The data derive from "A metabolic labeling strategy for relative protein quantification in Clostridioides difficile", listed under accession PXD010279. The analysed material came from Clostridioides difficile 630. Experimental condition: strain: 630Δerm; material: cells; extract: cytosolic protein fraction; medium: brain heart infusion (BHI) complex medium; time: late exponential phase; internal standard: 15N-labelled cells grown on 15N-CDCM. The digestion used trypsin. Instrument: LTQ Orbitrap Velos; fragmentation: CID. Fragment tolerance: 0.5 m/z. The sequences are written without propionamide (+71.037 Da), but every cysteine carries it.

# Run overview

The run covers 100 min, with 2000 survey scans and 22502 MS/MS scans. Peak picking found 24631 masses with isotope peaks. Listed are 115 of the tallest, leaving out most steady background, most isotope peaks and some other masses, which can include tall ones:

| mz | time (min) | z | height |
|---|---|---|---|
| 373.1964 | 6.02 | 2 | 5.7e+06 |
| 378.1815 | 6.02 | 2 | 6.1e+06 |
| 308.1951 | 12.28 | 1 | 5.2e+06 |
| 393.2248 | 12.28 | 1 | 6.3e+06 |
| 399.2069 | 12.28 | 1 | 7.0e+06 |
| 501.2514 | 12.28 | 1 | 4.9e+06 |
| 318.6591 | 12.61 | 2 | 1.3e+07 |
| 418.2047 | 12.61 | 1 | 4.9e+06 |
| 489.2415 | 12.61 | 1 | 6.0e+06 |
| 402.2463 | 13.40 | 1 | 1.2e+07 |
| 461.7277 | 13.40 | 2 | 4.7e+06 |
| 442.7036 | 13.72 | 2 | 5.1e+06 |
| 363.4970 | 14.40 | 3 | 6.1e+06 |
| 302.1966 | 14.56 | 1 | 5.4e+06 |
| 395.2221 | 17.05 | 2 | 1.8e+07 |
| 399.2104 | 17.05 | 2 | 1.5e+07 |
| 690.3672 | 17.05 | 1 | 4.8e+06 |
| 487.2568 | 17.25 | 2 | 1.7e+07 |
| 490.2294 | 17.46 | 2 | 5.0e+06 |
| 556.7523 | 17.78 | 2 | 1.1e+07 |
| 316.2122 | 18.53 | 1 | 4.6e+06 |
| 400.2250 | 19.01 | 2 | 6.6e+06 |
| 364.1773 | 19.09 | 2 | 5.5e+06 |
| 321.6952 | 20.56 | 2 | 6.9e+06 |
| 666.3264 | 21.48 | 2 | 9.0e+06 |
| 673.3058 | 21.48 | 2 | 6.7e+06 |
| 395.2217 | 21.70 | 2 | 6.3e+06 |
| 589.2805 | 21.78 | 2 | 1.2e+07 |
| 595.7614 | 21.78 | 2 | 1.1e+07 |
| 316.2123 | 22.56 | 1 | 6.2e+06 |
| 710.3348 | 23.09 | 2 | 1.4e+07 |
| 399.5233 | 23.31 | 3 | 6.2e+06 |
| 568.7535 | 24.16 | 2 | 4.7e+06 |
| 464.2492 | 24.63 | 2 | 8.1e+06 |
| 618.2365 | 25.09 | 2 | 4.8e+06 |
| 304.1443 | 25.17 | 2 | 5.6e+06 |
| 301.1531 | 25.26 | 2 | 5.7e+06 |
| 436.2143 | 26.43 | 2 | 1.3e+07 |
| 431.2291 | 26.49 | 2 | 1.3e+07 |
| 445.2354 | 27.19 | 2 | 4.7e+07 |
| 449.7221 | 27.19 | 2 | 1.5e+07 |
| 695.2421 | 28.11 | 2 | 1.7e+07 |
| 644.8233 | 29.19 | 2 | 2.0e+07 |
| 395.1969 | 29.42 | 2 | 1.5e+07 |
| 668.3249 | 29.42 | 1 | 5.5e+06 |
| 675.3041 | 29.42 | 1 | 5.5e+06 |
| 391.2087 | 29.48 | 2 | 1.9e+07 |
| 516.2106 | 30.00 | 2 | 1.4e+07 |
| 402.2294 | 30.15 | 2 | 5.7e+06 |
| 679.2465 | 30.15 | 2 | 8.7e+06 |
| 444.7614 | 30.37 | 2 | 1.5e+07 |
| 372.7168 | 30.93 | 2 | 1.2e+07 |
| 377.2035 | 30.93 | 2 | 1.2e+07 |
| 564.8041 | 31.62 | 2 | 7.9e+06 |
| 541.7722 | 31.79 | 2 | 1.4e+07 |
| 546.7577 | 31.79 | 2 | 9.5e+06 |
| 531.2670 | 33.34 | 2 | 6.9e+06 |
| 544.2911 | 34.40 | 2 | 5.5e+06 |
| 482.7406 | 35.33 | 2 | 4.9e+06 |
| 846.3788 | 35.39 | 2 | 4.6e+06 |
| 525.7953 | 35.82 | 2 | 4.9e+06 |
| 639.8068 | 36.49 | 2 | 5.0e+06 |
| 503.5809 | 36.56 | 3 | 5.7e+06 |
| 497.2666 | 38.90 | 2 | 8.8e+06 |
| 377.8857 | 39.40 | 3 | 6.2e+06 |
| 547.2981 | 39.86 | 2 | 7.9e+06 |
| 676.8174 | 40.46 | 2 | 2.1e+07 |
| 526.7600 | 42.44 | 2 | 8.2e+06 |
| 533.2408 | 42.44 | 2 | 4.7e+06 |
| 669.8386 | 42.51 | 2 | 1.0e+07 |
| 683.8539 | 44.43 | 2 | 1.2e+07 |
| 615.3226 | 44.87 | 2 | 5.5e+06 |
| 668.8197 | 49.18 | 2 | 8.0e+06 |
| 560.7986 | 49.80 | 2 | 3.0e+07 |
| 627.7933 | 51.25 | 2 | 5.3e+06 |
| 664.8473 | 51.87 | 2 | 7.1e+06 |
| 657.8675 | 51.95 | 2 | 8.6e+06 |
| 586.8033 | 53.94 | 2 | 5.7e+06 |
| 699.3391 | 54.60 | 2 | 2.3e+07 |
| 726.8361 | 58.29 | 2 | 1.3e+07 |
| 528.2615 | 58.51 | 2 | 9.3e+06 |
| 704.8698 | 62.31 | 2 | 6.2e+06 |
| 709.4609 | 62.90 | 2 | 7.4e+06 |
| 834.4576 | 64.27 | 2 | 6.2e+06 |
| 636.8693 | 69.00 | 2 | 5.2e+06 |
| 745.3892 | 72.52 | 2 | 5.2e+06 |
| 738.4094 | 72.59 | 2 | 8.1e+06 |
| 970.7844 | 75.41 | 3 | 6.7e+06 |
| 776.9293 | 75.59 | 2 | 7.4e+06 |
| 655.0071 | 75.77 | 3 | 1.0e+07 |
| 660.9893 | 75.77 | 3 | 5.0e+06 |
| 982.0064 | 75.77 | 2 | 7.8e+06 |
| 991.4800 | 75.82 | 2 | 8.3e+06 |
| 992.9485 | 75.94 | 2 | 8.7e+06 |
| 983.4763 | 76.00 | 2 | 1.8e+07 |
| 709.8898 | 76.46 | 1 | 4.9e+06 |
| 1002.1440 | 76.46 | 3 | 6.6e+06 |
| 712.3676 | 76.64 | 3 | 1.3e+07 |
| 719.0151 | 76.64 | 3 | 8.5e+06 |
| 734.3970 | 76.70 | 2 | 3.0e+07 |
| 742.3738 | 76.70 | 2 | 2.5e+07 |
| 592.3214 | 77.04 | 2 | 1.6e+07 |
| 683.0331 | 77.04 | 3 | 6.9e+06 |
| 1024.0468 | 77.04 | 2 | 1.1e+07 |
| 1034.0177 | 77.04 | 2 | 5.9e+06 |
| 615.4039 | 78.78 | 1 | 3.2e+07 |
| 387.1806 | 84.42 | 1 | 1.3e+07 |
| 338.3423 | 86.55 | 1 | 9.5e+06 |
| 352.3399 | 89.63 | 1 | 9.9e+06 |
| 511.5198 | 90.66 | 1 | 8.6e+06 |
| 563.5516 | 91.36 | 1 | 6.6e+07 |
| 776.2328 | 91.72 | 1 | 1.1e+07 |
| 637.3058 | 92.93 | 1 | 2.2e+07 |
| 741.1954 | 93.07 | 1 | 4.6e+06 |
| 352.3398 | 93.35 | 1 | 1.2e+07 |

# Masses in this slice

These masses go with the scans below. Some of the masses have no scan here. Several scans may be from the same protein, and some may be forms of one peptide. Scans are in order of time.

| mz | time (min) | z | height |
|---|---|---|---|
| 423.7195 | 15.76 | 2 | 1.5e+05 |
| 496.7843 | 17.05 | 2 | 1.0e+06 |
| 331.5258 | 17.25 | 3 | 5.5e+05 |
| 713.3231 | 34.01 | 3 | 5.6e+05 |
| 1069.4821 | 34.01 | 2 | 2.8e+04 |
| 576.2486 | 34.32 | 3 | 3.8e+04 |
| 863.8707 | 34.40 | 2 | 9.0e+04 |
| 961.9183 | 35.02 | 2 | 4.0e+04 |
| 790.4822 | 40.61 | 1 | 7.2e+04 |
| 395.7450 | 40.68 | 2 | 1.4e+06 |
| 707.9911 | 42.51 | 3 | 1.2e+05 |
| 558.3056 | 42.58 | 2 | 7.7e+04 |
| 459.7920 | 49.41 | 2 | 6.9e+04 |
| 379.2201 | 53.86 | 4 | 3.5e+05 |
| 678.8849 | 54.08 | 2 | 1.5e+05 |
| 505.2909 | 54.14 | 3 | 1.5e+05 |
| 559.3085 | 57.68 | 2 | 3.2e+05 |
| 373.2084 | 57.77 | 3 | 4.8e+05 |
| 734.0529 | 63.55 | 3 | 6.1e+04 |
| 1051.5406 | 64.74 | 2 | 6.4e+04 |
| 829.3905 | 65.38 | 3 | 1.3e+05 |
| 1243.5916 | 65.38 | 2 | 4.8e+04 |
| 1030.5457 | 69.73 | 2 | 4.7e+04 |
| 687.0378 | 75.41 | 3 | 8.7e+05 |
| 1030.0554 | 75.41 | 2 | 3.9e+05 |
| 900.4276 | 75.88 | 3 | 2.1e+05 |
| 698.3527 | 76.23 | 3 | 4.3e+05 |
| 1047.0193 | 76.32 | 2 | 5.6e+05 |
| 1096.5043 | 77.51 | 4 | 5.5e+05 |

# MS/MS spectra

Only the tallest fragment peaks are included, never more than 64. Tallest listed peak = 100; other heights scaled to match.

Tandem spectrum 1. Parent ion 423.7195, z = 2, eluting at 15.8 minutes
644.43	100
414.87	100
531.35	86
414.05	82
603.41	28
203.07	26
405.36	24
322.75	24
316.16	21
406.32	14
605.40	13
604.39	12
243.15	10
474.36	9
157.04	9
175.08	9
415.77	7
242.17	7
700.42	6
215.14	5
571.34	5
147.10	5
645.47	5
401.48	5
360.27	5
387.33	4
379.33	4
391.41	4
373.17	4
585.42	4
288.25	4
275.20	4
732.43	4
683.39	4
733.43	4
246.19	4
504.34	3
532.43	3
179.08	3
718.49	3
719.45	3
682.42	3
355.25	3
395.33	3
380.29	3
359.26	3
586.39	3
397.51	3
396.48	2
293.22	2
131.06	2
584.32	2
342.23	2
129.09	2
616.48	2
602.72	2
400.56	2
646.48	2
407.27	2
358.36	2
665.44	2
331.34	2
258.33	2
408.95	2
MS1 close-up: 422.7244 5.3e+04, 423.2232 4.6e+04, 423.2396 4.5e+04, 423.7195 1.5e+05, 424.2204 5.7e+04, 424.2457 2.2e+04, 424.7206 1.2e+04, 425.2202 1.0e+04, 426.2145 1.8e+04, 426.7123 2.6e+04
Fragment assignments:
  147.10 y1
  246.19 y2
  360.27 y3
  474.36 y4
  531.35 y5
  644.43 y6
  322.75 y6^2
  203.07 b2
  316.16 b3
  373.17 b4
  700.42 b7
  342.23 y3-H2O
  355.25 b4-H2O
  584.32 b6-NH3
  682.42 b7-H2O
  683.39 b7-NH3
  175.08 a2
  288.25 a3
  414.87 precursor-H2O^2
  532.43 y5 13C
  645.47 y6 13C
Top hit: SDLGNNVK - very high, 99%
Protein: Bifunctional protein GlmU (glmU, Q181B4)

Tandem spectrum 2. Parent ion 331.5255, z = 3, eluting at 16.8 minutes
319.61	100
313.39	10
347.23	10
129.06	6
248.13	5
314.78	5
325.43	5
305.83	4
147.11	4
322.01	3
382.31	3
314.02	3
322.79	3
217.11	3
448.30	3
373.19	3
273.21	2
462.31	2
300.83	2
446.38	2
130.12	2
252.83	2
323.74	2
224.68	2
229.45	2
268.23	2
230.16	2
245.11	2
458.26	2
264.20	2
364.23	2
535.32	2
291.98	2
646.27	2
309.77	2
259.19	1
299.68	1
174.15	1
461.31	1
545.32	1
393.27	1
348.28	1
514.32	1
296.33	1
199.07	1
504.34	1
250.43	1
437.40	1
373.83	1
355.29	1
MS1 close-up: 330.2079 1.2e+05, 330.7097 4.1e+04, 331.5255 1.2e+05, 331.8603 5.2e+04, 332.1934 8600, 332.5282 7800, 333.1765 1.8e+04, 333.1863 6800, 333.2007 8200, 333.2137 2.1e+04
Fragment assignments:
  147.11 y1
  248.13 y2
  347.23 y3
  448.30 y4
  224.68 y4^2
  268.23 y5^2
  382.31 y7^2
  446.38 y8^2
  273.21 b5^2
  129.06 y1-H2O
Top hit: TKVESTVTK - very high, 99%
Protein: PTS system, glucose-specific IIBC component (ptsG-BC, Q183A0)

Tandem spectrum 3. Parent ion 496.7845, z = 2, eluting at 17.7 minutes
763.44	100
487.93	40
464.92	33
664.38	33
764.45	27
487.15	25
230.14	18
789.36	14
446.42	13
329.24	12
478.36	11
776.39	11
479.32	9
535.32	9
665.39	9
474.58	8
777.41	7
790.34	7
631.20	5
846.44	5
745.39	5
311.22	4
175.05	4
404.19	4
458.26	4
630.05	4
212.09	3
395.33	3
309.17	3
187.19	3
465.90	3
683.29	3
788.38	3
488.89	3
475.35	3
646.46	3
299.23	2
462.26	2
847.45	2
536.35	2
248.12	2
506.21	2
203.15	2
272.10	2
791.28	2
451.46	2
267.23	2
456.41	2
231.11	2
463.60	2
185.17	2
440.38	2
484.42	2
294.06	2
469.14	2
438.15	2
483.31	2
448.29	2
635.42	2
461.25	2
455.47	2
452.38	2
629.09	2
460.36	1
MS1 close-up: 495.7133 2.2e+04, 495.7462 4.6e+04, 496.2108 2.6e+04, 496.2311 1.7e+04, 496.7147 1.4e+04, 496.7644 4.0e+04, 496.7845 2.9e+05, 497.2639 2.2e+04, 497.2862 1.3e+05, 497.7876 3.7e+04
Fragment assignments:
  248.12 y2
  535.32 y5
  664.38 y6
  763.44 y7
  446.42 y8^2
  230.14 b2
  329.24 b3
  458.26 b4
  846.44 b8
  212.09 b2-H2O
  311.22 b3-H2O
  487.93 precursor-H2O^2
  536.35 y5 13C
  665.39 y6 13C
  764.45 y7 13C
  847.45 b8 13C
Top hit: TKVESTVTK - very high, 99%
Protein: PTS system, glucose-specific IIBC component (ptsG-BC, Q183A0)

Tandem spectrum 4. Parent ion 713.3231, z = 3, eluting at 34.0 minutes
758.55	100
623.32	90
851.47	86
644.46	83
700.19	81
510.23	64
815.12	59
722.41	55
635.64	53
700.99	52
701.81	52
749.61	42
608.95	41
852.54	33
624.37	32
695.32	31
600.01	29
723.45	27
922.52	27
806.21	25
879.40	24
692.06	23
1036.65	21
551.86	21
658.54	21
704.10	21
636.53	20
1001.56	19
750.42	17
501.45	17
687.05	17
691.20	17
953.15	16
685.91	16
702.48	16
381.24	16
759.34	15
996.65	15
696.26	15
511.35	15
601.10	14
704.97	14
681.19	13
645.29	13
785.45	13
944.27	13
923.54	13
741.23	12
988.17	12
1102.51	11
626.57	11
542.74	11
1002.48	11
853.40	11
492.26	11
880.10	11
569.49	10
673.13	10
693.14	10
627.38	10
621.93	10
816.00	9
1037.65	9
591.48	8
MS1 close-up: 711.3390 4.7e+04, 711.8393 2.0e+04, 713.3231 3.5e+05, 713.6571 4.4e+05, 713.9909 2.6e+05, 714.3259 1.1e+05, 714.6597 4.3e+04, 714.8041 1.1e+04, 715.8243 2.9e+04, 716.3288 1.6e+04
Fragment assignments:
  381.24 y3
  510.23 y4
  623.32 y5
  722.41 y6
  851.47 y7
  922.52 y8
  1036.65 y9
  569.49 y10^2
  785.45 b7
  1001.56 b9
  501.45 b9^2
  1102.51 b10
  551.86 b10^2
  608.95 b11^2
  644.46 b12^2
  758.55 b14^2
  815.12 b15^2
  879.40 b16^2
  953.15 b17^2
  996.65 b18^2
  749.61 b14-H2O^2
  492.26 y4-H2O or b9-H2O^2
  511.35 y4 13C
  624.37 y5 13C
  723.45 y6 13C
  852.54 y7 13C
  923.54 y8 13C
  1002.48 b9 13C
  1037.65 y9 13C
Top hit: TPGREDESETNAEVIEM(+15.99)SK - very high, 99%
Protein: PTS system, glucose-specific IIBC component (ptsG-BC, Q183A0)

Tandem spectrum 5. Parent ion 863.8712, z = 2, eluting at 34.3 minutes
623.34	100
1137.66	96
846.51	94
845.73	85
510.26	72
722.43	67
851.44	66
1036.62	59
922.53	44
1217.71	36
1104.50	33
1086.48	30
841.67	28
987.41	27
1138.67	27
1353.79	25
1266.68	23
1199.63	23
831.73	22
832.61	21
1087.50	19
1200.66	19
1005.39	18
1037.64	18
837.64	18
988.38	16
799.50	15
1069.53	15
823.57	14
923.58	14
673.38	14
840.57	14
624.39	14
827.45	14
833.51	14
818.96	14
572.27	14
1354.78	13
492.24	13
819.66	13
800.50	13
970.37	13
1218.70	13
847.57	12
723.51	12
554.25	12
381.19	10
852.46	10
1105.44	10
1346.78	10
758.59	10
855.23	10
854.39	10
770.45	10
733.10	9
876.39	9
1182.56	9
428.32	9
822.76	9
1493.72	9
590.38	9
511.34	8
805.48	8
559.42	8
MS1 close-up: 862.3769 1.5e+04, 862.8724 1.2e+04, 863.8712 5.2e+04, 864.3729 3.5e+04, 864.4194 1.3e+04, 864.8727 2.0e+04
Compared with scan 4, this peptide measures about 411.22 Da lighter. The peaks in common include that scan's y3, y4, y5, y6, y7, y8 and y9. Moved by the same mass: that scan's b9 to 590.38 (b5 here).
Fragment assignments:
  381.19 y3
  510.26 y4
  623.34 y5
  722.43 y6
  851.44 y7
  922.53 y8
  1036.62 y9
  1137.66 y10
  1266.68 y11
  1353.79 y12
  799.50 y14^2
  590.38 b5
  805.48 b7
  876.39 b8
  1005.39 b9
  1104.50 b10
  1217.71 b11
  1493.72 b13
  492.24 y4-H2O
  572.27 b5-H2O
  673.38 b6-H2O
  987.41 b9-H2O
  1086.48 b10-H2O
  1199.63 b11-H2O
  855.23 precursor-H2O^2
  511.34 y4 13C
  624.39 y5 13C
  723.51 y6 13C
  852.46 y7 13C
  923.58 y8 13C
  1037.64 y9 13C
  1105.44 b10 13C
  1138.67 y10 13C
  1200.66 b11-H2O 13C
  1218.70 b11 13C
  1354.78 y12 13C
Top hit: EDESETNAEVIEM(+15.99)SK - very high, 99%
Protein: PTS system, glucose-specific IIBC component (ptsG-BC, Q183A0)

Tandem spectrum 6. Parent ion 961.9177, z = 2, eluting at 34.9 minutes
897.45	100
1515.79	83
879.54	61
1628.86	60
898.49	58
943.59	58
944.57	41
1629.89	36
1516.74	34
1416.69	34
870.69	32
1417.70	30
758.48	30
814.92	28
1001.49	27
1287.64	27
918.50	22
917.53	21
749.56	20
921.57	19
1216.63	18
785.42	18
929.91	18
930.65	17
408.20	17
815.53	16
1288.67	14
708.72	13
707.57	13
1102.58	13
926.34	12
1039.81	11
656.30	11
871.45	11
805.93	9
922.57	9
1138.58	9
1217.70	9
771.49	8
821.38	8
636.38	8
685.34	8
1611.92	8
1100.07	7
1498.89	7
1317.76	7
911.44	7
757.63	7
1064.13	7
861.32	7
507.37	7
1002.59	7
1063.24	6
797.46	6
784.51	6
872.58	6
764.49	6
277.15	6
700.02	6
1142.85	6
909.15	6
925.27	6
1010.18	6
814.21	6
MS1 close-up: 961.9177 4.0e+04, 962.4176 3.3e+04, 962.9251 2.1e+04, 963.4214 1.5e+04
Compared with scan 4, the neutral mass is about 215.13 Da lighter. Shared peaks include scan 4's b7, b9, b10, b14^2, b15^2 and b16^2. Moved by the same mass: that scan's y5 to 408.20 (y3 here), y6 to 507.37 (y4 here), y7 to 636.38 (y5 here), y8 to 707.57 (y6 here), y9 to 821.38 (y7 here).
Fragment assignments:
  408.20 y3
  507.37 y4
  636.38 y5
  707.57 y6
  821.38 y7
  1138.58 y10
  911.44 y16^2
  656.30 b6
  785.42 b7
  1001.49 b9
  1102.58 b10
  1216.63 b11
  1287.64 b12
  1416.69 b13
  1515.79 b14
  758.48 b14^2
  1628.86 b15
  814.92 b15^2
  879.54 b16^2
  277.15 y2-H2O
  1611.92 b15-NH3
  1002.59 b9 13C
  1217.70 b11 13C
  1288.67 b12 13C
  1417.70 b13 13C
  1516.74 b14 13C
  1629.89 b15 13C
Top hit: TPGREDESETNAEVIEM(+15.99) - very high, 99%
Protein: PTS system, glucose-specific IIBC component (ptsG-BC, Q183A0)

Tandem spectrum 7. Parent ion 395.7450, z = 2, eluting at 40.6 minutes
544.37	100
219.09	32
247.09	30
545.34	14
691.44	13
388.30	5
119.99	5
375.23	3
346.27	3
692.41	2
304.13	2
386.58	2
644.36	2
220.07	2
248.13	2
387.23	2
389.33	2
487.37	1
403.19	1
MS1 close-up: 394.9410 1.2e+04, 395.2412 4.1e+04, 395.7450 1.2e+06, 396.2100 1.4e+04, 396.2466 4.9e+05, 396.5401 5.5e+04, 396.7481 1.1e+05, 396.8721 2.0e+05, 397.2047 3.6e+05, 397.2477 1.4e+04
Fragment assignments:
  388.30 y3
  544.37 y5
  691.44 y6
  346.27 y6^2
  247.09 b2
  304.13 b3
  403.19 b4
  644.36 b6
  219.09 a2
  375.23 a4
  119.99 imm. F
  389.33 y3 13C
  545.34 y5 13C
  692.41 y6 13C
Top hit: VFGVLQK - very high, 99%
Protein: PTS system, glucose-specific IIBC component (ptsG-BC, Q183A0)

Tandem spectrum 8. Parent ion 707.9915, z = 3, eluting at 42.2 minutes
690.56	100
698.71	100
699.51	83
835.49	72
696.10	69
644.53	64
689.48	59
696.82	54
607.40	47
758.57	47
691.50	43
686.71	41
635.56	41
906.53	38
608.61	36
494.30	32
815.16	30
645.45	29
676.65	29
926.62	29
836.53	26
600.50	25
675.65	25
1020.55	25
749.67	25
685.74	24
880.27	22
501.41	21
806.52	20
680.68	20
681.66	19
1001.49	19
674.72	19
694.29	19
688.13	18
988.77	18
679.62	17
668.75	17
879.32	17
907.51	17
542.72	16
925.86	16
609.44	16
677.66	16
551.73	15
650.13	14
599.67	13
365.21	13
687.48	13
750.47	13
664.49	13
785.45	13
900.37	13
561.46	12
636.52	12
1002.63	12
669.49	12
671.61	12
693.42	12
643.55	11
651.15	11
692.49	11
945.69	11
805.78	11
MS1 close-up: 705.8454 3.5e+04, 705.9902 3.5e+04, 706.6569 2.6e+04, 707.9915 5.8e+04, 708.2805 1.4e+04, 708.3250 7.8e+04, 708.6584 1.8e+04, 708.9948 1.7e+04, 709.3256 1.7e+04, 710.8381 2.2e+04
Relative to scan 4, this peptide measures about 15.99 Da lighter. Shared peaks include that scan's b7, b9, b9^2, b10^2, b12^2, b14^2 and b15^2. Shifted by that mass, divided by the ion's charge: that scan's b18^2 to 988.77, y3 to 365.21, y4 to 494.30, y5 to 607.40, y7 to 835.49.
Fragment assignments:
  365.21 y3
  494.30 y4
  607.40 y5
  835.49 y7
  906.53 y8
  1020.55 y9
  561.46 y10^2
  669.49 y12^2
  785.45 b7
  1001.49 b9
  501.41 b9^2
  551.73 b10^2
  644.53 b12^2
  758.57 b14^2
  815.16 b15^2
  988.77 b18^2
  836.53 y7 13C
  907.51 y8 13C
  1002.63 b9 13C
Top hit: TPGREDESETNAEVIEMSK - very high, 99%
Protein: PTS system, glucose-specific IIBC component (ptsG-BC, Q183A0)

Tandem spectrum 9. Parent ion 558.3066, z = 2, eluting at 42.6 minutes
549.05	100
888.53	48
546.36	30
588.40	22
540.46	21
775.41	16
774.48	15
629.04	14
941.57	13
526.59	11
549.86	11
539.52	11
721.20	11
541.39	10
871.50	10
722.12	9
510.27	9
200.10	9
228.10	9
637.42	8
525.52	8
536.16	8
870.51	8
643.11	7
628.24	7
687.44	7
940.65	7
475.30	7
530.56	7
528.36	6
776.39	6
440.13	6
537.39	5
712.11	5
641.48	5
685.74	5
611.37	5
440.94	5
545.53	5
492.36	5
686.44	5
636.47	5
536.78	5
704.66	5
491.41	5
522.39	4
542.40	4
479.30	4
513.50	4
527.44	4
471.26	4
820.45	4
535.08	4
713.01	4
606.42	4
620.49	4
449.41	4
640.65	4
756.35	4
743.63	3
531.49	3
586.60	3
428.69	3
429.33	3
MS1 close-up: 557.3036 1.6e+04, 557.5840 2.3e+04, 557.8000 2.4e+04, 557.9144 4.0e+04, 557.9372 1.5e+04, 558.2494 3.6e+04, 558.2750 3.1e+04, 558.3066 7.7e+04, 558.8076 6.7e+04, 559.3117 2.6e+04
Fragment assignments:
  475.30 y4
  588.40 y5
  687.44 y6
  774.48 y7
  888.53 y8
  228.10 b2
  429.33 b4
  528.36 b5
  641.48 b6
  756.35 b7
  871.50 y8-NH3
  510.27 b5-H2O
  200.10 a2
  941.57 a9
  549.05 precursor-H2O^2
Top hit: NINSVIDNVK - very high, 99%
Protein: L-aspartate oxidase (nadB, Q185P0)

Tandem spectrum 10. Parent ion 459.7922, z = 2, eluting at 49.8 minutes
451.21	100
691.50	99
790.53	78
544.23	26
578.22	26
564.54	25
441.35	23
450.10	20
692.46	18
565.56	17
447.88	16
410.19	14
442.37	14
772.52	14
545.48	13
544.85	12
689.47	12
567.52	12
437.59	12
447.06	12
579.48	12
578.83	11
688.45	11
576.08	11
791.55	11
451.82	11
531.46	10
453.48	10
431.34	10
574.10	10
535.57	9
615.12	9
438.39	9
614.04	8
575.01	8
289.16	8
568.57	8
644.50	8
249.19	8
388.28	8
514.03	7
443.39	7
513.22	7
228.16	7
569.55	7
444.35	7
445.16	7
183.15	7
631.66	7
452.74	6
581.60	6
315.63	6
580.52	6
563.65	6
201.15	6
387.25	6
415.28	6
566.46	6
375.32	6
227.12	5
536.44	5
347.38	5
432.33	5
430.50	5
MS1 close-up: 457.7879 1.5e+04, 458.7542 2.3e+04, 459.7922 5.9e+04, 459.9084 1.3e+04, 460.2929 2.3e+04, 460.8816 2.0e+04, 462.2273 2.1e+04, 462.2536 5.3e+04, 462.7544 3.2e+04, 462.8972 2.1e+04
Against scan 7, this peptide measures about 128.09 Da heavier. The peaks in common include that scan's y3, y5 and y6. Moved by the same mass: that scan's b2 to 375.32 (b3 here), b4 to 531.46 (b5 here), b6 to 772.52 (b7 here).
Fragment assignments:
  388.28 y3
  544.23 y5
  691.50 y6
  790.53 y7
  228.16 b2
  375.32 b3
  531.46 b5
  644.50 b6
  772.52 b7
  415.28 b4-NH3
  513.22 b5-H2O
  347.38 a3
  451.21 precursor-H2O^2
  692.46 y6 13C
  791.55 y7 13C
Top hit: KVFGVLQK - very high, 99%
Protein: PTS system, glucose-specific IIBC component (ptsG-BC, Q183A0)

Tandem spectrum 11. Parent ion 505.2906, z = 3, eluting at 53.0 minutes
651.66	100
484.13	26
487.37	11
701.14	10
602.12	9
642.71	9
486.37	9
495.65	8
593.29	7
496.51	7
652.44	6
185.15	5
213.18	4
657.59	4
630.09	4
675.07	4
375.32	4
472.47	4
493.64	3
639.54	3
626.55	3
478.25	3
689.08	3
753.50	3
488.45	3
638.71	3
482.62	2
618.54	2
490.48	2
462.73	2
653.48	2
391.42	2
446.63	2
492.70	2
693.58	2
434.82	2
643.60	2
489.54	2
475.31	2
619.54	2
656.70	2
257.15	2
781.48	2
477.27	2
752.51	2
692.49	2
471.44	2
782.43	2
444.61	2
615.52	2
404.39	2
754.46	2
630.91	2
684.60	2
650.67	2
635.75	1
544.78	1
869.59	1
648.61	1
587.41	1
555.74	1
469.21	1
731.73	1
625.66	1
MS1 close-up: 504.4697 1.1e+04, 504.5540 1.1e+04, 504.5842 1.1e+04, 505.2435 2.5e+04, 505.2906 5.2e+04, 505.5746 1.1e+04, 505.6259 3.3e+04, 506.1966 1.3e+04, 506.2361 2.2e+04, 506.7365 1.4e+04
Fragment assignments:
  618.54 y5
  487.37 y8^2
  602.12 y10^2
  651.66 y11^2
  701.14 y12^2
  213.18 b2
  185.15 a2
  642.71 y11-H2O^2 or y11-NH3^2
Top hit: LVVNDINKVDKEK - very high, 99%
Protein: PTS system, glucose-specific IIBC component (ptsG-BC, Q183A0)

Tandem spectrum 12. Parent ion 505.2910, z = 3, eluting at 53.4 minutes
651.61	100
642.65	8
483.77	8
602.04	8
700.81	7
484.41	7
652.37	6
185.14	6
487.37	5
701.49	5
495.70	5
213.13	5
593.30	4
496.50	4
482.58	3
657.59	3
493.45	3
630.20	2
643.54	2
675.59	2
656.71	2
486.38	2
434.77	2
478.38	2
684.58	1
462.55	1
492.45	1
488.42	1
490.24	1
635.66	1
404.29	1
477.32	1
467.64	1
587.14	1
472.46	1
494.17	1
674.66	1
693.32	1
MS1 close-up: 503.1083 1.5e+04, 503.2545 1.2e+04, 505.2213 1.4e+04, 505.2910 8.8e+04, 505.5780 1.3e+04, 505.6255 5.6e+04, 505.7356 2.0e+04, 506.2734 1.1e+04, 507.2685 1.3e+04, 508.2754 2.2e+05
The same precursor as scan 11 and at about the same time. The peaks in common include scan 11's b2, y8^2, y10^2, y11^2 and y12^2.
Fragment assignments:
  487.37 y8^2
  602.04 y10^2
  651.61 y11^2
  700.81 y12^2
  213.13 b2
  642.65 y11-H2O^2
  185.14 a2
Top hit: LVVNDINKVDKEK - very high, 99%
Protein: PTS system, glucose-specific IIBC component (ptsG-BC, Q183A0)

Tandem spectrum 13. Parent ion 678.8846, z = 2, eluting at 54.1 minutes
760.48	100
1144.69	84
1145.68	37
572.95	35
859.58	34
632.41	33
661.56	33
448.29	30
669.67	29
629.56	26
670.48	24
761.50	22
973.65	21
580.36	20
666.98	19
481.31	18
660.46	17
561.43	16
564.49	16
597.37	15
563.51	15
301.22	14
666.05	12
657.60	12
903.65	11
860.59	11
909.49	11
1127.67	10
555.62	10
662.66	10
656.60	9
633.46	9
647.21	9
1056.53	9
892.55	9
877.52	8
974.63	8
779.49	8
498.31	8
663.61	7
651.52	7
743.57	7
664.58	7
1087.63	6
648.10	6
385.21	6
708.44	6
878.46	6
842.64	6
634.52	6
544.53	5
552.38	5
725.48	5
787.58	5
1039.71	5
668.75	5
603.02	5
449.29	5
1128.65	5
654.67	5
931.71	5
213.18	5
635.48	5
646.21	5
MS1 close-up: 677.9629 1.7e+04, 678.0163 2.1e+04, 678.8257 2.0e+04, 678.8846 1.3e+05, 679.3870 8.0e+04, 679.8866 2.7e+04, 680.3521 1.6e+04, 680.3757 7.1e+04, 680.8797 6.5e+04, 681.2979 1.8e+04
Fragment assignments:
  301.22 y3
  448.29 y4
  561.43 y5
  632.41 y6
  760.48 y7
  859.58 y8
  973.65 y9
  1087.63 y10
  1144.69 y11
  572.95 y11^2
  629.56 y12^2
  213.18 b2
  498.31 b5
  597.37 b6
  725.48 b7
  909.49 b9
  1056.53 b10
  1127.67 y11-NH3
  481.31 b5-NH3
  580.36 b6-NH3
  708.44 b7-NH3
  779.49 b8-NH3
  892.55 b9-NH3
  1039.71 b10-NH3
  449.29 y4 13C
  633.46 y6 13C
  761.50 y7 13C
  860.59 y8 13C
  974.63 y9 13C
  1128.65 y11-NH3 13C
  1145.68 y11 13C
Top hit: VIGNNVQAIFGPK - very high, 99%
Protein: PTS system, glucose-specific IIBC component (ptsG-BC, Q183A0)

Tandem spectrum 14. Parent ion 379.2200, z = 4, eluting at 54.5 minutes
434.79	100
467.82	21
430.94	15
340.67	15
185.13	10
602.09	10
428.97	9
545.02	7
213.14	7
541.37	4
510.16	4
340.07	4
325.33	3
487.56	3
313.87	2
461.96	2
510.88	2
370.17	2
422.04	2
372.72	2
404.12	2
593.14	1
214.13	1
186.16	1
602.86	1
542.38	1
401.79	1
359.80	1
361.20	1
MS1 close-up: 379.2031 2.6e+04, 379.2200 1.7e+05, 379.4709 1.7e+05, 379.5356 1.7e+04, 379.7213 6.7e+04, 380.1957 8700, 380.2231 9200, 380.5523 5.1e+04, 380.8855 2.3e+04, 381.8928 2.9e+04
Same neutral mass as scan 12, in a different charge state. The peaks in common include scan 12's b2, y8^2 and y10^2.
Fragment assignments:
  430.94 y7^2
  487.56 y8^2
  325.33 y8^3
  545.02 y9^2
  602.09 y10^2
  434.79 y11^3
  467.82 y12^3
  213.14 b2
  541.37 b5
  185.13 a2
  542.38 b5 13C
Top hit: LVVNDINKVDKEK - very high, 99%
Protein: PTS system, glucose-specific IIBC component (ptsG-BC, Q183A0)

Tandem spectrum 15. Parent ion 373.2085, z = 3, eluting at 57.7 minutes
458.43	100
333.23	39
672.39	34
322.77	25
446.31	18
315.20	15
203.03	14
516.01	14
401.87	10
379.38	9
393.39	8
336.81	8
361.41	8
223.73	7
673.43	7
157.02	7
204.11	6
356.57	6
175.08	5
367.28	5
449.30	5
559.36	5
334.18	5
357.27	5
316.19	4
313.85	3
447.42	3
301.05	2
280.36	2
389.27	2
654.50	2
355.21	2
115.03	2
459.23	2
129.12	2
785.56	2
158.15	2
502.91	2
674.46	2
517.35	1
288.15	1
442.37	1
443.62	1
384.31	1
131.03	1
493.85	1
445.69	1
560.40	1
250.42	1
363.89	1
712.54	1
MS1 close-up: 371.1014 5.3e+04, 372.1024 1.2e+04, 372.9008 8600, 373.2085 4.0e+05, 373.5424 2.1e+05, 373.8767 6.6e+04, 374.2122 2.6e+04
Fragment assignments:
  333.23 y3
  446.31 y4
  223.73 y4^2
  401.87 y7^2
  458.43 y8^2
  516.01 y9^2
  203.03 b2
  672.39 b6
  336.81 b6^2
  315.20 y3-H2O
  175.08 a2
  447.42 y4 13C
  673.43 b6 13C
Top hit: SDIKDIIEGK - very high, 99%
Protein: PTS system, glucose-specific IIBC component (ptsG-BC, Q183A0)

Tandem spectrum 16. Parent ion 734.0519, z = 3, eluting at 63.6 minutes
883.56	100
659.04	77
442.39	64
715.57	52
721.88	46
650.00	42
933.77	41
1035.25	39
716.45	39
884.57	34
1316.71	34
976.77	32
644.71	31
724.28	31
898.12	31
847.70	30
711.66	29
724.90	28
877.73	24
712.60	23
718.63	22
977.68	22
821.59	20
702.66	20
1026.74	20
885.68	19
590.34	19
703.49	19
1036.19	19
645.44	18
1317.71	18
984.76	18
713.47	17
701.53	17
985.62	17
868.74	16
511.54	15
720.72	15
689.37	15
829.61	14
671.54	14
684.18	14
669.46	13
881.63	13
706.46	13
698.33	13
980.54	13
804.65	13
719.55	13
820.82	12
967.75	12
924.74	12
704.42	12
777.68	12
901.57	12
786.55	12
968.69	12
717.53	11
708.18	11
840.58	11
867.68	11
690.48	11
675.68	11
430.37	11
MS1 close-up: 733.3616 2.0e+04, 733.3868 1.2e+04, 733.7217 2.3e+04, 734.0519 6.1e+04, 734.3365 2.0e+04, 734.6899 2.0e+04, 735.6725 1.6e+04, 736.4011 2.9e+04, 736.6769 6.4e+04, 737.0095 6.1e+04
Fragment assignments:
  430.37 y4
  671.54 y7
  786.55 y8
  883.56 y9
  442.39 y9^2
  724.90 y14^2
  847.70 y17^2
  898.12 y18^2
  933.77 y19^2
  1316.71 b13
  659.04 b13^2
  884.57 y9 13C
  1317.71 b13 13C
Top hit: GYIATGSTITHDVPDGALAIAR isolated at M+1 - high, 90%
Protein: Bifunctional protein GlmU (glmU, Q181B4)

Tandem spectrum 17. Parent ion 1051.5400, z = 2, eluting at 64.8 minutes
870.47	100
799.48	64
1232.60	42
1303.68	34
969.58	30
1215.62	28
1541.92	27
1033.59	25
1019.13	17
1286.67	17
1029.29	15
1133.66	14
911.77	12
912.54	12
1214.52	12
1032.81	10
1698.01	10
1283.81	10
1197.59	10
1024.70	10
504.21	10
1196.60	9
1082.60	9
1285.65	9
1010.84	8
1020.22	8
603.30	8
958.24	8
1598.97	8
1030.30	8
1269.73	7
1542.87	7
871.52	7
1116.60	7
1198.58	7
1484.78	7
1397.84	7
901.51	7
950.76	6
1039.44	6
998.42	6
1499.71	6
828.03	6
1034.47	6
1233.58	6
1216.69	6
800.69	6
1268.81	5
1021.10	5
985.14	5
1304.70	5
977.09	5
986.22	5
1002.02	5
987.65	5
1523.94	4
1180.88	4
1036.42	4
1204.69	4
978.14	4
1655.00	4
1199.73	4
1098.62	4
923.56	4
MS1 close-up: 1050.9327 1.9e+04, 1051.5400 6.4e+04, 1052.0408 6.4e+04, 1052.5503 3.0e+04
Fragment assignments:
  504.21 y4
  603.30 y5
  799.48 y7
  870.47 y8
  969.58 y9
  1082.60 y10
  1196.60 y11
  1283.81 y12
  1397.84 y13
  1484.78 y14
  1541.92 y15
  1655.00 y16
  828.03 y16^2
  901.51 y17^2
  1133.66 b11
  1232.60 b12
  1303.68 b13
  1499.71 b15
  1598.97 b16
  1698.01 b17
  1523.94 y15-H2O
  1116.60 b11-NH3
  1214.52 b12-H2O
  1215.62 b12-NH3
  1285.65 b13-H2O
  1286.67 b13-NH3
  1204.69 a12
  871.52 y8 13C
  1216.69 b12-NH3 13C
  1233.58 b12 13C
  1304.70 b13 13C
  1542.87 y15 13C
Top hit: DNAFIGSNSNLVAPVVVEEK - very high, 99%
Protein: Bifunctional protein GlmU (glmU, Q181B4)

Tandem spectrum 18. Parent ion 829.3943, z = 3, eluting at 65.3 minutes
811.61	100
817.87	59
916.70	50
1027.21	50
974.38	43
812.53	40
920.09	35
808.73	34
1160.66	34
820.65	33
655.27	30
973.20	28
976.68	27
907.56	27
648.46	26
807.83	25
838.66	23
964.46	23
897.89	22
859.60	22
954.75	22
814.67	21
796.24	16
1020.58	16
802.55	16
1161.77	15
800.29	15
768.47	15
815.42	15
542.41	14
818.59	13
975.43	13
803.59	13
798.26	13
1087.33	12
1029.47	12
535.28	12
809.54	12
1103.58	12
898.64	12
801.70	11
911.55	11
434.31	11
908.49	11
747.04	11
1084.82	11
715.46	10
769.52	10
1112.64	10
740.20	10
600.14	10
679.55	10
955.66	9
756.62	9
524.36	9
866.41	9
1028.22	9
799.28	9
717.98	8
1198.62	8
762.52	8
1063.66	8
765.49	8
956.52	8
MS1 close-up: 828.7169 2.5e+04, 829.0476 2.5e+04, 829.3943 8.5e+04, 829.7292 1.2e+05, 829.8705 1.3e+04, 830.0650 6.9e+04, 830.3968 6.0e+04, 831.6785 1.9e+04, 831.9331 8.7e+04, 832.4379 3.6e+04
Fragment assignments:
  434.31 y4
  535.28 y5
  648.46 y6
  811.61 y7
  974.38 y8
  1103.58 y9
  1160.66 y10
  802.55 y14^2
  859.60 y15^2
  916.70 y16^2
  973.20 y17^2
  1087.33 y19^2
  542.41 b5
  1198.62 b11
  600.14 b11^2
  838.66 b15^2
  920.09 b16^2
  976.68 b17^2
  1027.21 b18^2
  1084.82 b19^2
  524.36 b5-H2O
  655.27 b6 or b12-H2O^2
  812.53 y7 13C
  975.43 y8 13C
  1161.77 y10 13C
Top hit: EALDLLNNNNSQGEYYLTDTAK - very high, 99%
Protein: Bifunctional protein GlmU (glmU, Q181B4)

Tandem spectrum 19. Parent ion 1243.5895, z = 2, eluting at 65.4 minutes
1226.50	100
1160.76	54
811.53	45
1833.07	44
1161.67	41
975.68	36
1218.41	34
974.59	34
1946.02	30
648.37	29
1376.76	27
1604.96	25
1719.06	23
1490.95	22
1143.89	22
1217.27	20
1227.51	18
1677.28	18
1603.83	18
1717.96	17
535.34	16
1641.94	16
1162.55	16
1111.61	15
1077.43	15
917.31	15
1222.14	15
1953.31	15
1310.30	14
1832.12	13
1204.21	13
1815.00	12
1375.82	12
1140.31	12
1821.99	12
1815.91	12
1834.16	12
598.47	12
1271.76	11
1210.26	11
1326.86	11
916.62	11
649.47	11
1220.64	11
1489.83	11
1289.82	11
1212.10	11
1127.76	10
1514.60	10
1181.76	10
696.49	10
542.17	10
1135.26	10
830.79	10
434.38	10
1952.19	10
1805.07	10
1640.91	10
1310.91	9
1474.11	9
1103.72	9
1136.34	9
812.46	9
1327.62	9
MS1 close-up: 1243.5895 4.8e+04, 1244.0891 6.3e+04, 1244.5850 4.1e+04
The same neutral mass as scan 18, in a different charge state and at about the same time. Shared peaks include that scan's y4, y5, y6, y7, y8, y9, y10 and y16^2.
Fragment assignments:
  434.38 y4
  535.34 y5
  648.37 y6
  811.53 y7
  974.59 y8
  1103.72 y9
  1160.76 y10
  1375.82 y12
  1489.83 y13
  1603.83 y14
  1717.96 y15
  916.62 y16^2
  1143.89 y20^2
  1111.61 b10
  1326.86 b12
  649.47 y6 13C
  812.46 y7 13C
  1161.67 y10 13C
Top hit: EALDLLNNNNSQGEYYLTDTAK - very high, 99%
Protein: Bifunctional protein GlmU (glmU, Q181B4)

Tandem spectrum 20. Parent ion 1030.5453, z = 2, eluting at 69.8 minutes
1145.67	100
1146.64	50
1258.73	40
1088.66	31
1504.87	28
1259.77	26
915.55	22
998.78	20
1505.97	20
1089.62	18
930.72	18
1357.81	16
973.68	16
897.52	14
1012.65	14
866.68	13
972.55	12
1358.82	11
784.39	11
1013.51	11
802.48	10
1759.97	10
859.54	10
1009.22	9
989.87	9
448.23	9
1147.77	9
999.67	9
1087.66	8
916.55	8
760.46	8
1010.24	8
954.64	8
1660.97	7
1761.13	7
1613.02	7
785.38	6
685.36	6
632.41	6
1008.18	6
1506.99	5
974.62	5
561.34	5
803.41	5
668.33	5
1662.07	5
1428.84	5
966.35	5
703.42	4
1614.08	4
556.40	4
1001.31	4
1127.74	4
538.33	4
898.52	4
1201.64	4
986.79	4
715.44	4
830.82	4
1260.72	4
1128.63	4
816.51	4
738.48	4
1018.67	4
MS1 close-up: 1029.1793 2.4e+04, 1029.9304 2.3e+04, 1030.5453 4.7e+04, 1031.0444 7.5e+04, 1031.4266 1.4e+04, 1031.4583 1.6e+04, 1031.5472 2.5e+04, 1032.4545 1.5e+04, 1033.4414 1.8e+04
Compared with scan 13, the neutral mass is about 703.32 Da heavier. The peaks in common include scan 13's y4, y5, y6, y7, y8 and y9. Moved by the same mass: scan 13's b5 to 1201.64 (b13 here), b7 to 1428.84 (b15 here), b9 to 1613.02 (b17 here), b10 to 1759.97 (b18 here).
Fragment assignments:
  448.23 y4
  561.34 y5
  632.41 y6
  760.46 y7
  859.54 y8
  973.68 y9
  1088.66 y10
  1145.67 y11
  1258.73 y12
  1357.81 y13
  1504.87 y14
  1660.97 y16
  866.68 y17^2
  930.72 y19^2
  556.40 b7
  703.42 b8
  802.48 b9
  915.55 b10
  972.55 b11
  1087.66 b12
  1201.64 b13
  1428.84 b15
  1613.02 b17
  1759.97 b18
  1127.74 y11-H2O
  538.33 b7-H2O
  685.36 b8-H2O
  784.39 b9-H2O
  897.52 b10-H2O
  954.64 b11-H2O
  785.38 b9-H2O 13C
  803.41 b9 13C
  898.52 b10-H2O 13C
  916.55 b10 13C
  974.62 y9 13C
  1089.62 y10 13C
  1146.64 y11 13C
  1259.77 y12 13C
  1358.82 y13 13C
  1505.97 y14 13C
  1614.08 b17 13C
  1662.07 y16 13C
  1761.13 b18 13C
Top hit: SLGAAGVM(+15.99)VIGN(+0.98)NVQAIFGPK - moderate, 75% or SLGAAGVM(+15.99)VIGNN(+0.98)VQAIFGPK - very low, 20%
The fragments leave the site open.
Protein: PTS system, glucose-specific IIBC component (ptsG-BC, Q183A0)

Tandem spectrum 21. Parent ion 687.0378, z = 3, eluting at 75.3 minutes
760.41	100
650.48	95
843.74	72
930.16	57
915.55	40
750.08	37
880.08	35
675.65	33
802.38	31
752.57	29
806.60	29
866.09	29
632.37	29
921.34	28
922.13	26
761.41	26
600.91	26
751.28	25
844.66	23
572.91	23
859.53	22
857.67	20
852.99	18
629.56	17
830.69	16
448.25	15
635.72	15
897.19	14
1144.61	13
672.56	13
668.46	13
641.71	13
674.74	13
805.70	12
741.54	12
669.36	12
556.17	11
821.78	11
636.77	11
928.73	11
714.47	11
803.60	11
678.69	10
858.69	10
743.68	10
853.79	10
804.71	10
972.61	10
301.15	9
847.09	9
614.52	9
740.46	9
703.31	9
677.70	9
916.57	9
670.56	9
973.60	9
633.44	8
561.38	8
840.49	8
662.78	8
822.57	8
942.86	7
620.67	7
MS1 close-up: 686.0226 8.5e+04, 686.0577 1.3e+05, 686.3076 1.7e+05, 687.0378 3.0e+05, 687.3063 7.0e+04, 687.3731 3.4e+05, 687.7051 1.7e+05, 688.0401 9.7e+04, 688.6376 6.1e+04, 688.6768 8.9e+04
Relative to scan 13, the neutral mass is about 702.34 Da heavier. Shared peaks include that scan's y4, y5, y6, y7, y8, y11, y11^2 and y12^2. Shifted by that mass: scan 13's b2 to 915.55 (b10 here).
Fragment assignments:
  301.15 y3
  448.25 y4
  561.38 y5
  632.37 y6
  760.41 y7
  859.53 y8
  1144.61 y11
  572.91 y11^2
  629.56 y12^2
  752.57 y14^2
  830.69 y16^2
  866.09 y17^2
  930.16 y19^2
  703.31 b8
  802.38 b9
  915.55 b10
  972.61 b11
  600.91 b13^2
  650.48 b14^2
  714.47 b15^2
  750.08 b16^2
  806.60 b17^2
  880.08 b18^2
  633.44 y6 13C
  761.41 y7 13C
  916.57 b10 13C
Top hit: SLGAAGVM(+15.99)VIGNNVQAIFGPK - very high, 99%
Protein: PTS system, glucose-specific IIBC component (ptsG-BC, Q183A0)

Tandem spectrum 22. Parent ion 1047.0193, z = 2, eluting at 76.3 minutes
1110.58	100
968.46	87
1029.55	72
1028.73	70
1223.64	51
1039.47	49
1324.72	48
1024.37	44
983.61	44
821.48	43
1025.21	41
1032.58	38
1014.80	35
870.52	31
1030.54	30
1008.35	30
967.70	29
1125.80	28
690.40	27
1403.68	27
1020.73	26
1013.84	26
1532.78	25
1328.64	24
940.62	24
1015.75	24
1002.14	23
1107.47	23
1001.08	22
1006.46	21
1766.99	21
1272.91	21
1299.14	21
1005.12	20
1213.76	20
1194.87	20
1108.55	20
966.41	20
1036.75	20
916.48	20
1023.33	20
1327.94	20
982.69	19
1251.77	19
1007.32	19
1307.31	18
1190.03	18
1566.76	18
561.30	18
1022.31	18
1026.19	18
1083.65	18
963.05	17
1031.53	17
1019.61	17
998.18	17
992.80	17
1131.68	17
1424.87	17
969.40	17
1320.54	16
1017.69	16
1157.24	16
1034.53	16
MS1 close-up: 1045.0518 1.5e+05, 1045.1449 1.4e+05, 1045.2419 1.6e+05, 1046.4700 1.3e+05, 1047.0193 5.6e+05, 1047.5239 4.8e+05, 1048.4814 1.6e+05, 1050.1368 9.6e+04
Fragment assignments:
  561.30 y5
  690.40 y6
  821.48 y7
  968.46 y8
  1039.47 y9
  1110.58 y10
  1223.64 y11
  1324.72 y12
  1566.76 y14
  1766.99 y16
  940.62 y17^2
  870.52 b8
  983.61 b9
  1403.68 b13
  1532.78 b14
  969.40 y8 13C
Top hit: NVIEANQTLAAFMEGSLER - very high, 99%
Protein: PTS system, glucose-specific IIBC component (ptsG-BC, Q183A0)

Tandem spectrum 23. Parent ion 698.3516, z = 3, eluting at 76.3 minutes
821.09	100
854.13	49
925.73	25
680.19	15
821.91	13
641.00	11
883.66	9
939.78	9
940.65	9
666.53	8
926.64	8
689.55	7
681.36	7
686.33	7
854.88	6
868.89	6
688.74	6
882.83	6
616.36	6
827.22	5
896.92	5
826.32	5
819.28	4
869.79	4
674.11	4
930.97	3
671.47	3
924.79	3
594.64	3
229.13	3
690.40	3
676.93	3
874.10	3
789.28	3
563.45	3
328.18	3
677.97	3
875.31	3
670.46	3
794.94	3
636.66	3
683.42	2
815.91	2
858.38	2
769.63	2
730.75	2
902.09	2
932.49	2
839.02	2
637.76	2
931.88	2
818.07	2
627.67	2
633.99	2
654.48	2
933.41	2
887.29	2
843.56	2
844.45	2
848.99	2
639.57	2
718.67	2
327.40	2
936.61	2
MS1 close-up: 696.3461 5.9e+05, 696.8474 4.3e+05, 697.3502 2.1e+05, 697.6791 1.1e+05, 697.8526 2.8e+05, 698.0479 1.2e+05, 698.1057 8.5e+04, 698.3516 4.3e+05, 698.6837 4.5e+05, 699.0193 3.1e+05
Fragment assignments:
  821.09 y7
  883.66 y16^2
  327.40 b3
  821.91 y7 13C
Top hit: NVIEANQTLAAFMEGSLER - moderate, 75%
Protein: PTS system, glucose-specific IIBC component (ptsG-BC, Q183A0), if the peptide is right

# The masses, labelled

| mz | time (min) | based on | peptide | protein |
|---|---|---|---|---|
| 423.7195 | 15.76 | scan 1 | SDLGNNVK | glmU |
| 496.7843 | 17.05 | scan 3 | TKVESTVTK | ptsG-BC |
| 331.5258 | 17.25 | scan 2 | TKVESTVTK | ptsG-BC |
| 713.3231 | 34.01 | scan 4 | TPGREDESETNAEVIEM(+15.99)SK | ptsG-BC |
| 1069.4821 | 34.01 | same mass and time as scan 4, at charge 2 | TPGREDESETNAEVIEM(+15.99)SK | ptsG-BC |
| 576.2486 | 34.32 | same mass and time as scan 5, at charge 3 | EDESETNAEVIEM(+15.99)SK | ptsG-BC |
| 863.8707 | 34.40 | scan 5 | EDESETNAEVIEM(+15.99)SK | ptsG-BC |
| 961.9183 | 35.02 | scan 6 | TPGREDESETNAEVIEM(+15.99) | ptsG-BC |
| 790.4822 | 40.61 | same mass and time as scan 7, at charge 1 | VFGVLQK | ptsG-BC |
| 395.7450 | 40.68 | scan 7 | VFGVLQK | ptsG-BC |
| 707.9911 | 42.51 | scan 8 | TPGREDESETNAEVIEMSK | ptsG-BC |
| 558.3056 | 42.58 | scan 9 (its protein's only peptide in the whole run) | NINSVIDNVK | nadB (rests on one peptide) |
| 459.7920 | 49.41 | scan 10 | KVFGVLQK | ptsG-BC |
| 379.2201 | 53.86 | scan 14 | LVVNDINKVDKEK | ptsG-BC |
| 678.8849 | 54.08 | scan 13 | VIGNNVQAIFGPK | ptsG-BC |
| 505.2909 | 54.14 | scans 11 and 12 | LVVNDINKVDKEK | ptsG-BC |
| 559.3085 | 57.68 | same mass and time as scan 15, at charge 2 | SDIKDIIEGK | ptsG-BC |
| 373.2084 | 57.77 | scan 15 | SDIKDIIEGK | ptsG-BC |
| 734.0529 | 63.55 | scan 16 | GYIATGSTITHDVPDGALAIAR isolated at M+1 | glmU |
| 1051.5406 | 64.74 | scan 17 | DNAFIGSNSNLVAPVVVEEK | glmU |
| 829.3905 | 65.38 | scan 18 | EALDLLNNNNSQGEYYLTDTAK | glmU |
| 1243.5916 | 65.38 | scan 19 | EALDLLNNNNSQGEYYLTDTAK | glmU |
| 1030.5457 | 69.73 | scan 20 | SLGAAGVM(+15.99)VIGN(+0.98)NVQAIFGPK (site uncertain) | ptsG-BC |
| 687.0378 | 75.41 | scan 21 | SLGAAGVM(+15.99)VIGNNVQAIFGPK | ptsG-BC |
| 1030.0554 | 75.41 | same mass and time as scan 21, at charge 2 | SLGAAGVM(+15.99)VIGNNVQAIFGPK | ptsG-BC |
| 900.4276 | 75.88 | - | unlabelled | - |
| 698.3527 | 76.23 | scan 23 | NVIEANQTLAAFMEGSLER (uncertain) | ptsG-BC, if the peptide is right |
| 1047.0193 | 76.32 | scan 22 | NVIEANQTLAAFMEGSLER | ptsG-BC |
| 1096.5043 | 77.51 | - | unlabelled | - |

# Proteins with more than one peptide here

- Scans 1, 16, 17, 18 and 19: 4 peptides of Bifunctional protein GlmU (glmU, Q181B4). These scans cover residues 181-202, 334-341 and 397-438 of its 459 residues.
- Scans 2, 3, 4, 5, 6, 7, 8, 10, 11, 12, 13, 14, 15, 20, 21 and 22: 11 peptides of PTS system, glucose-specific IIBC component (ptsG-BC, Q183A0). These scans cover residues 3-10, 200-218, 406-424, 453-465, 468-488 and 494-512 of its 523 residues. Scan 23 may belong here too.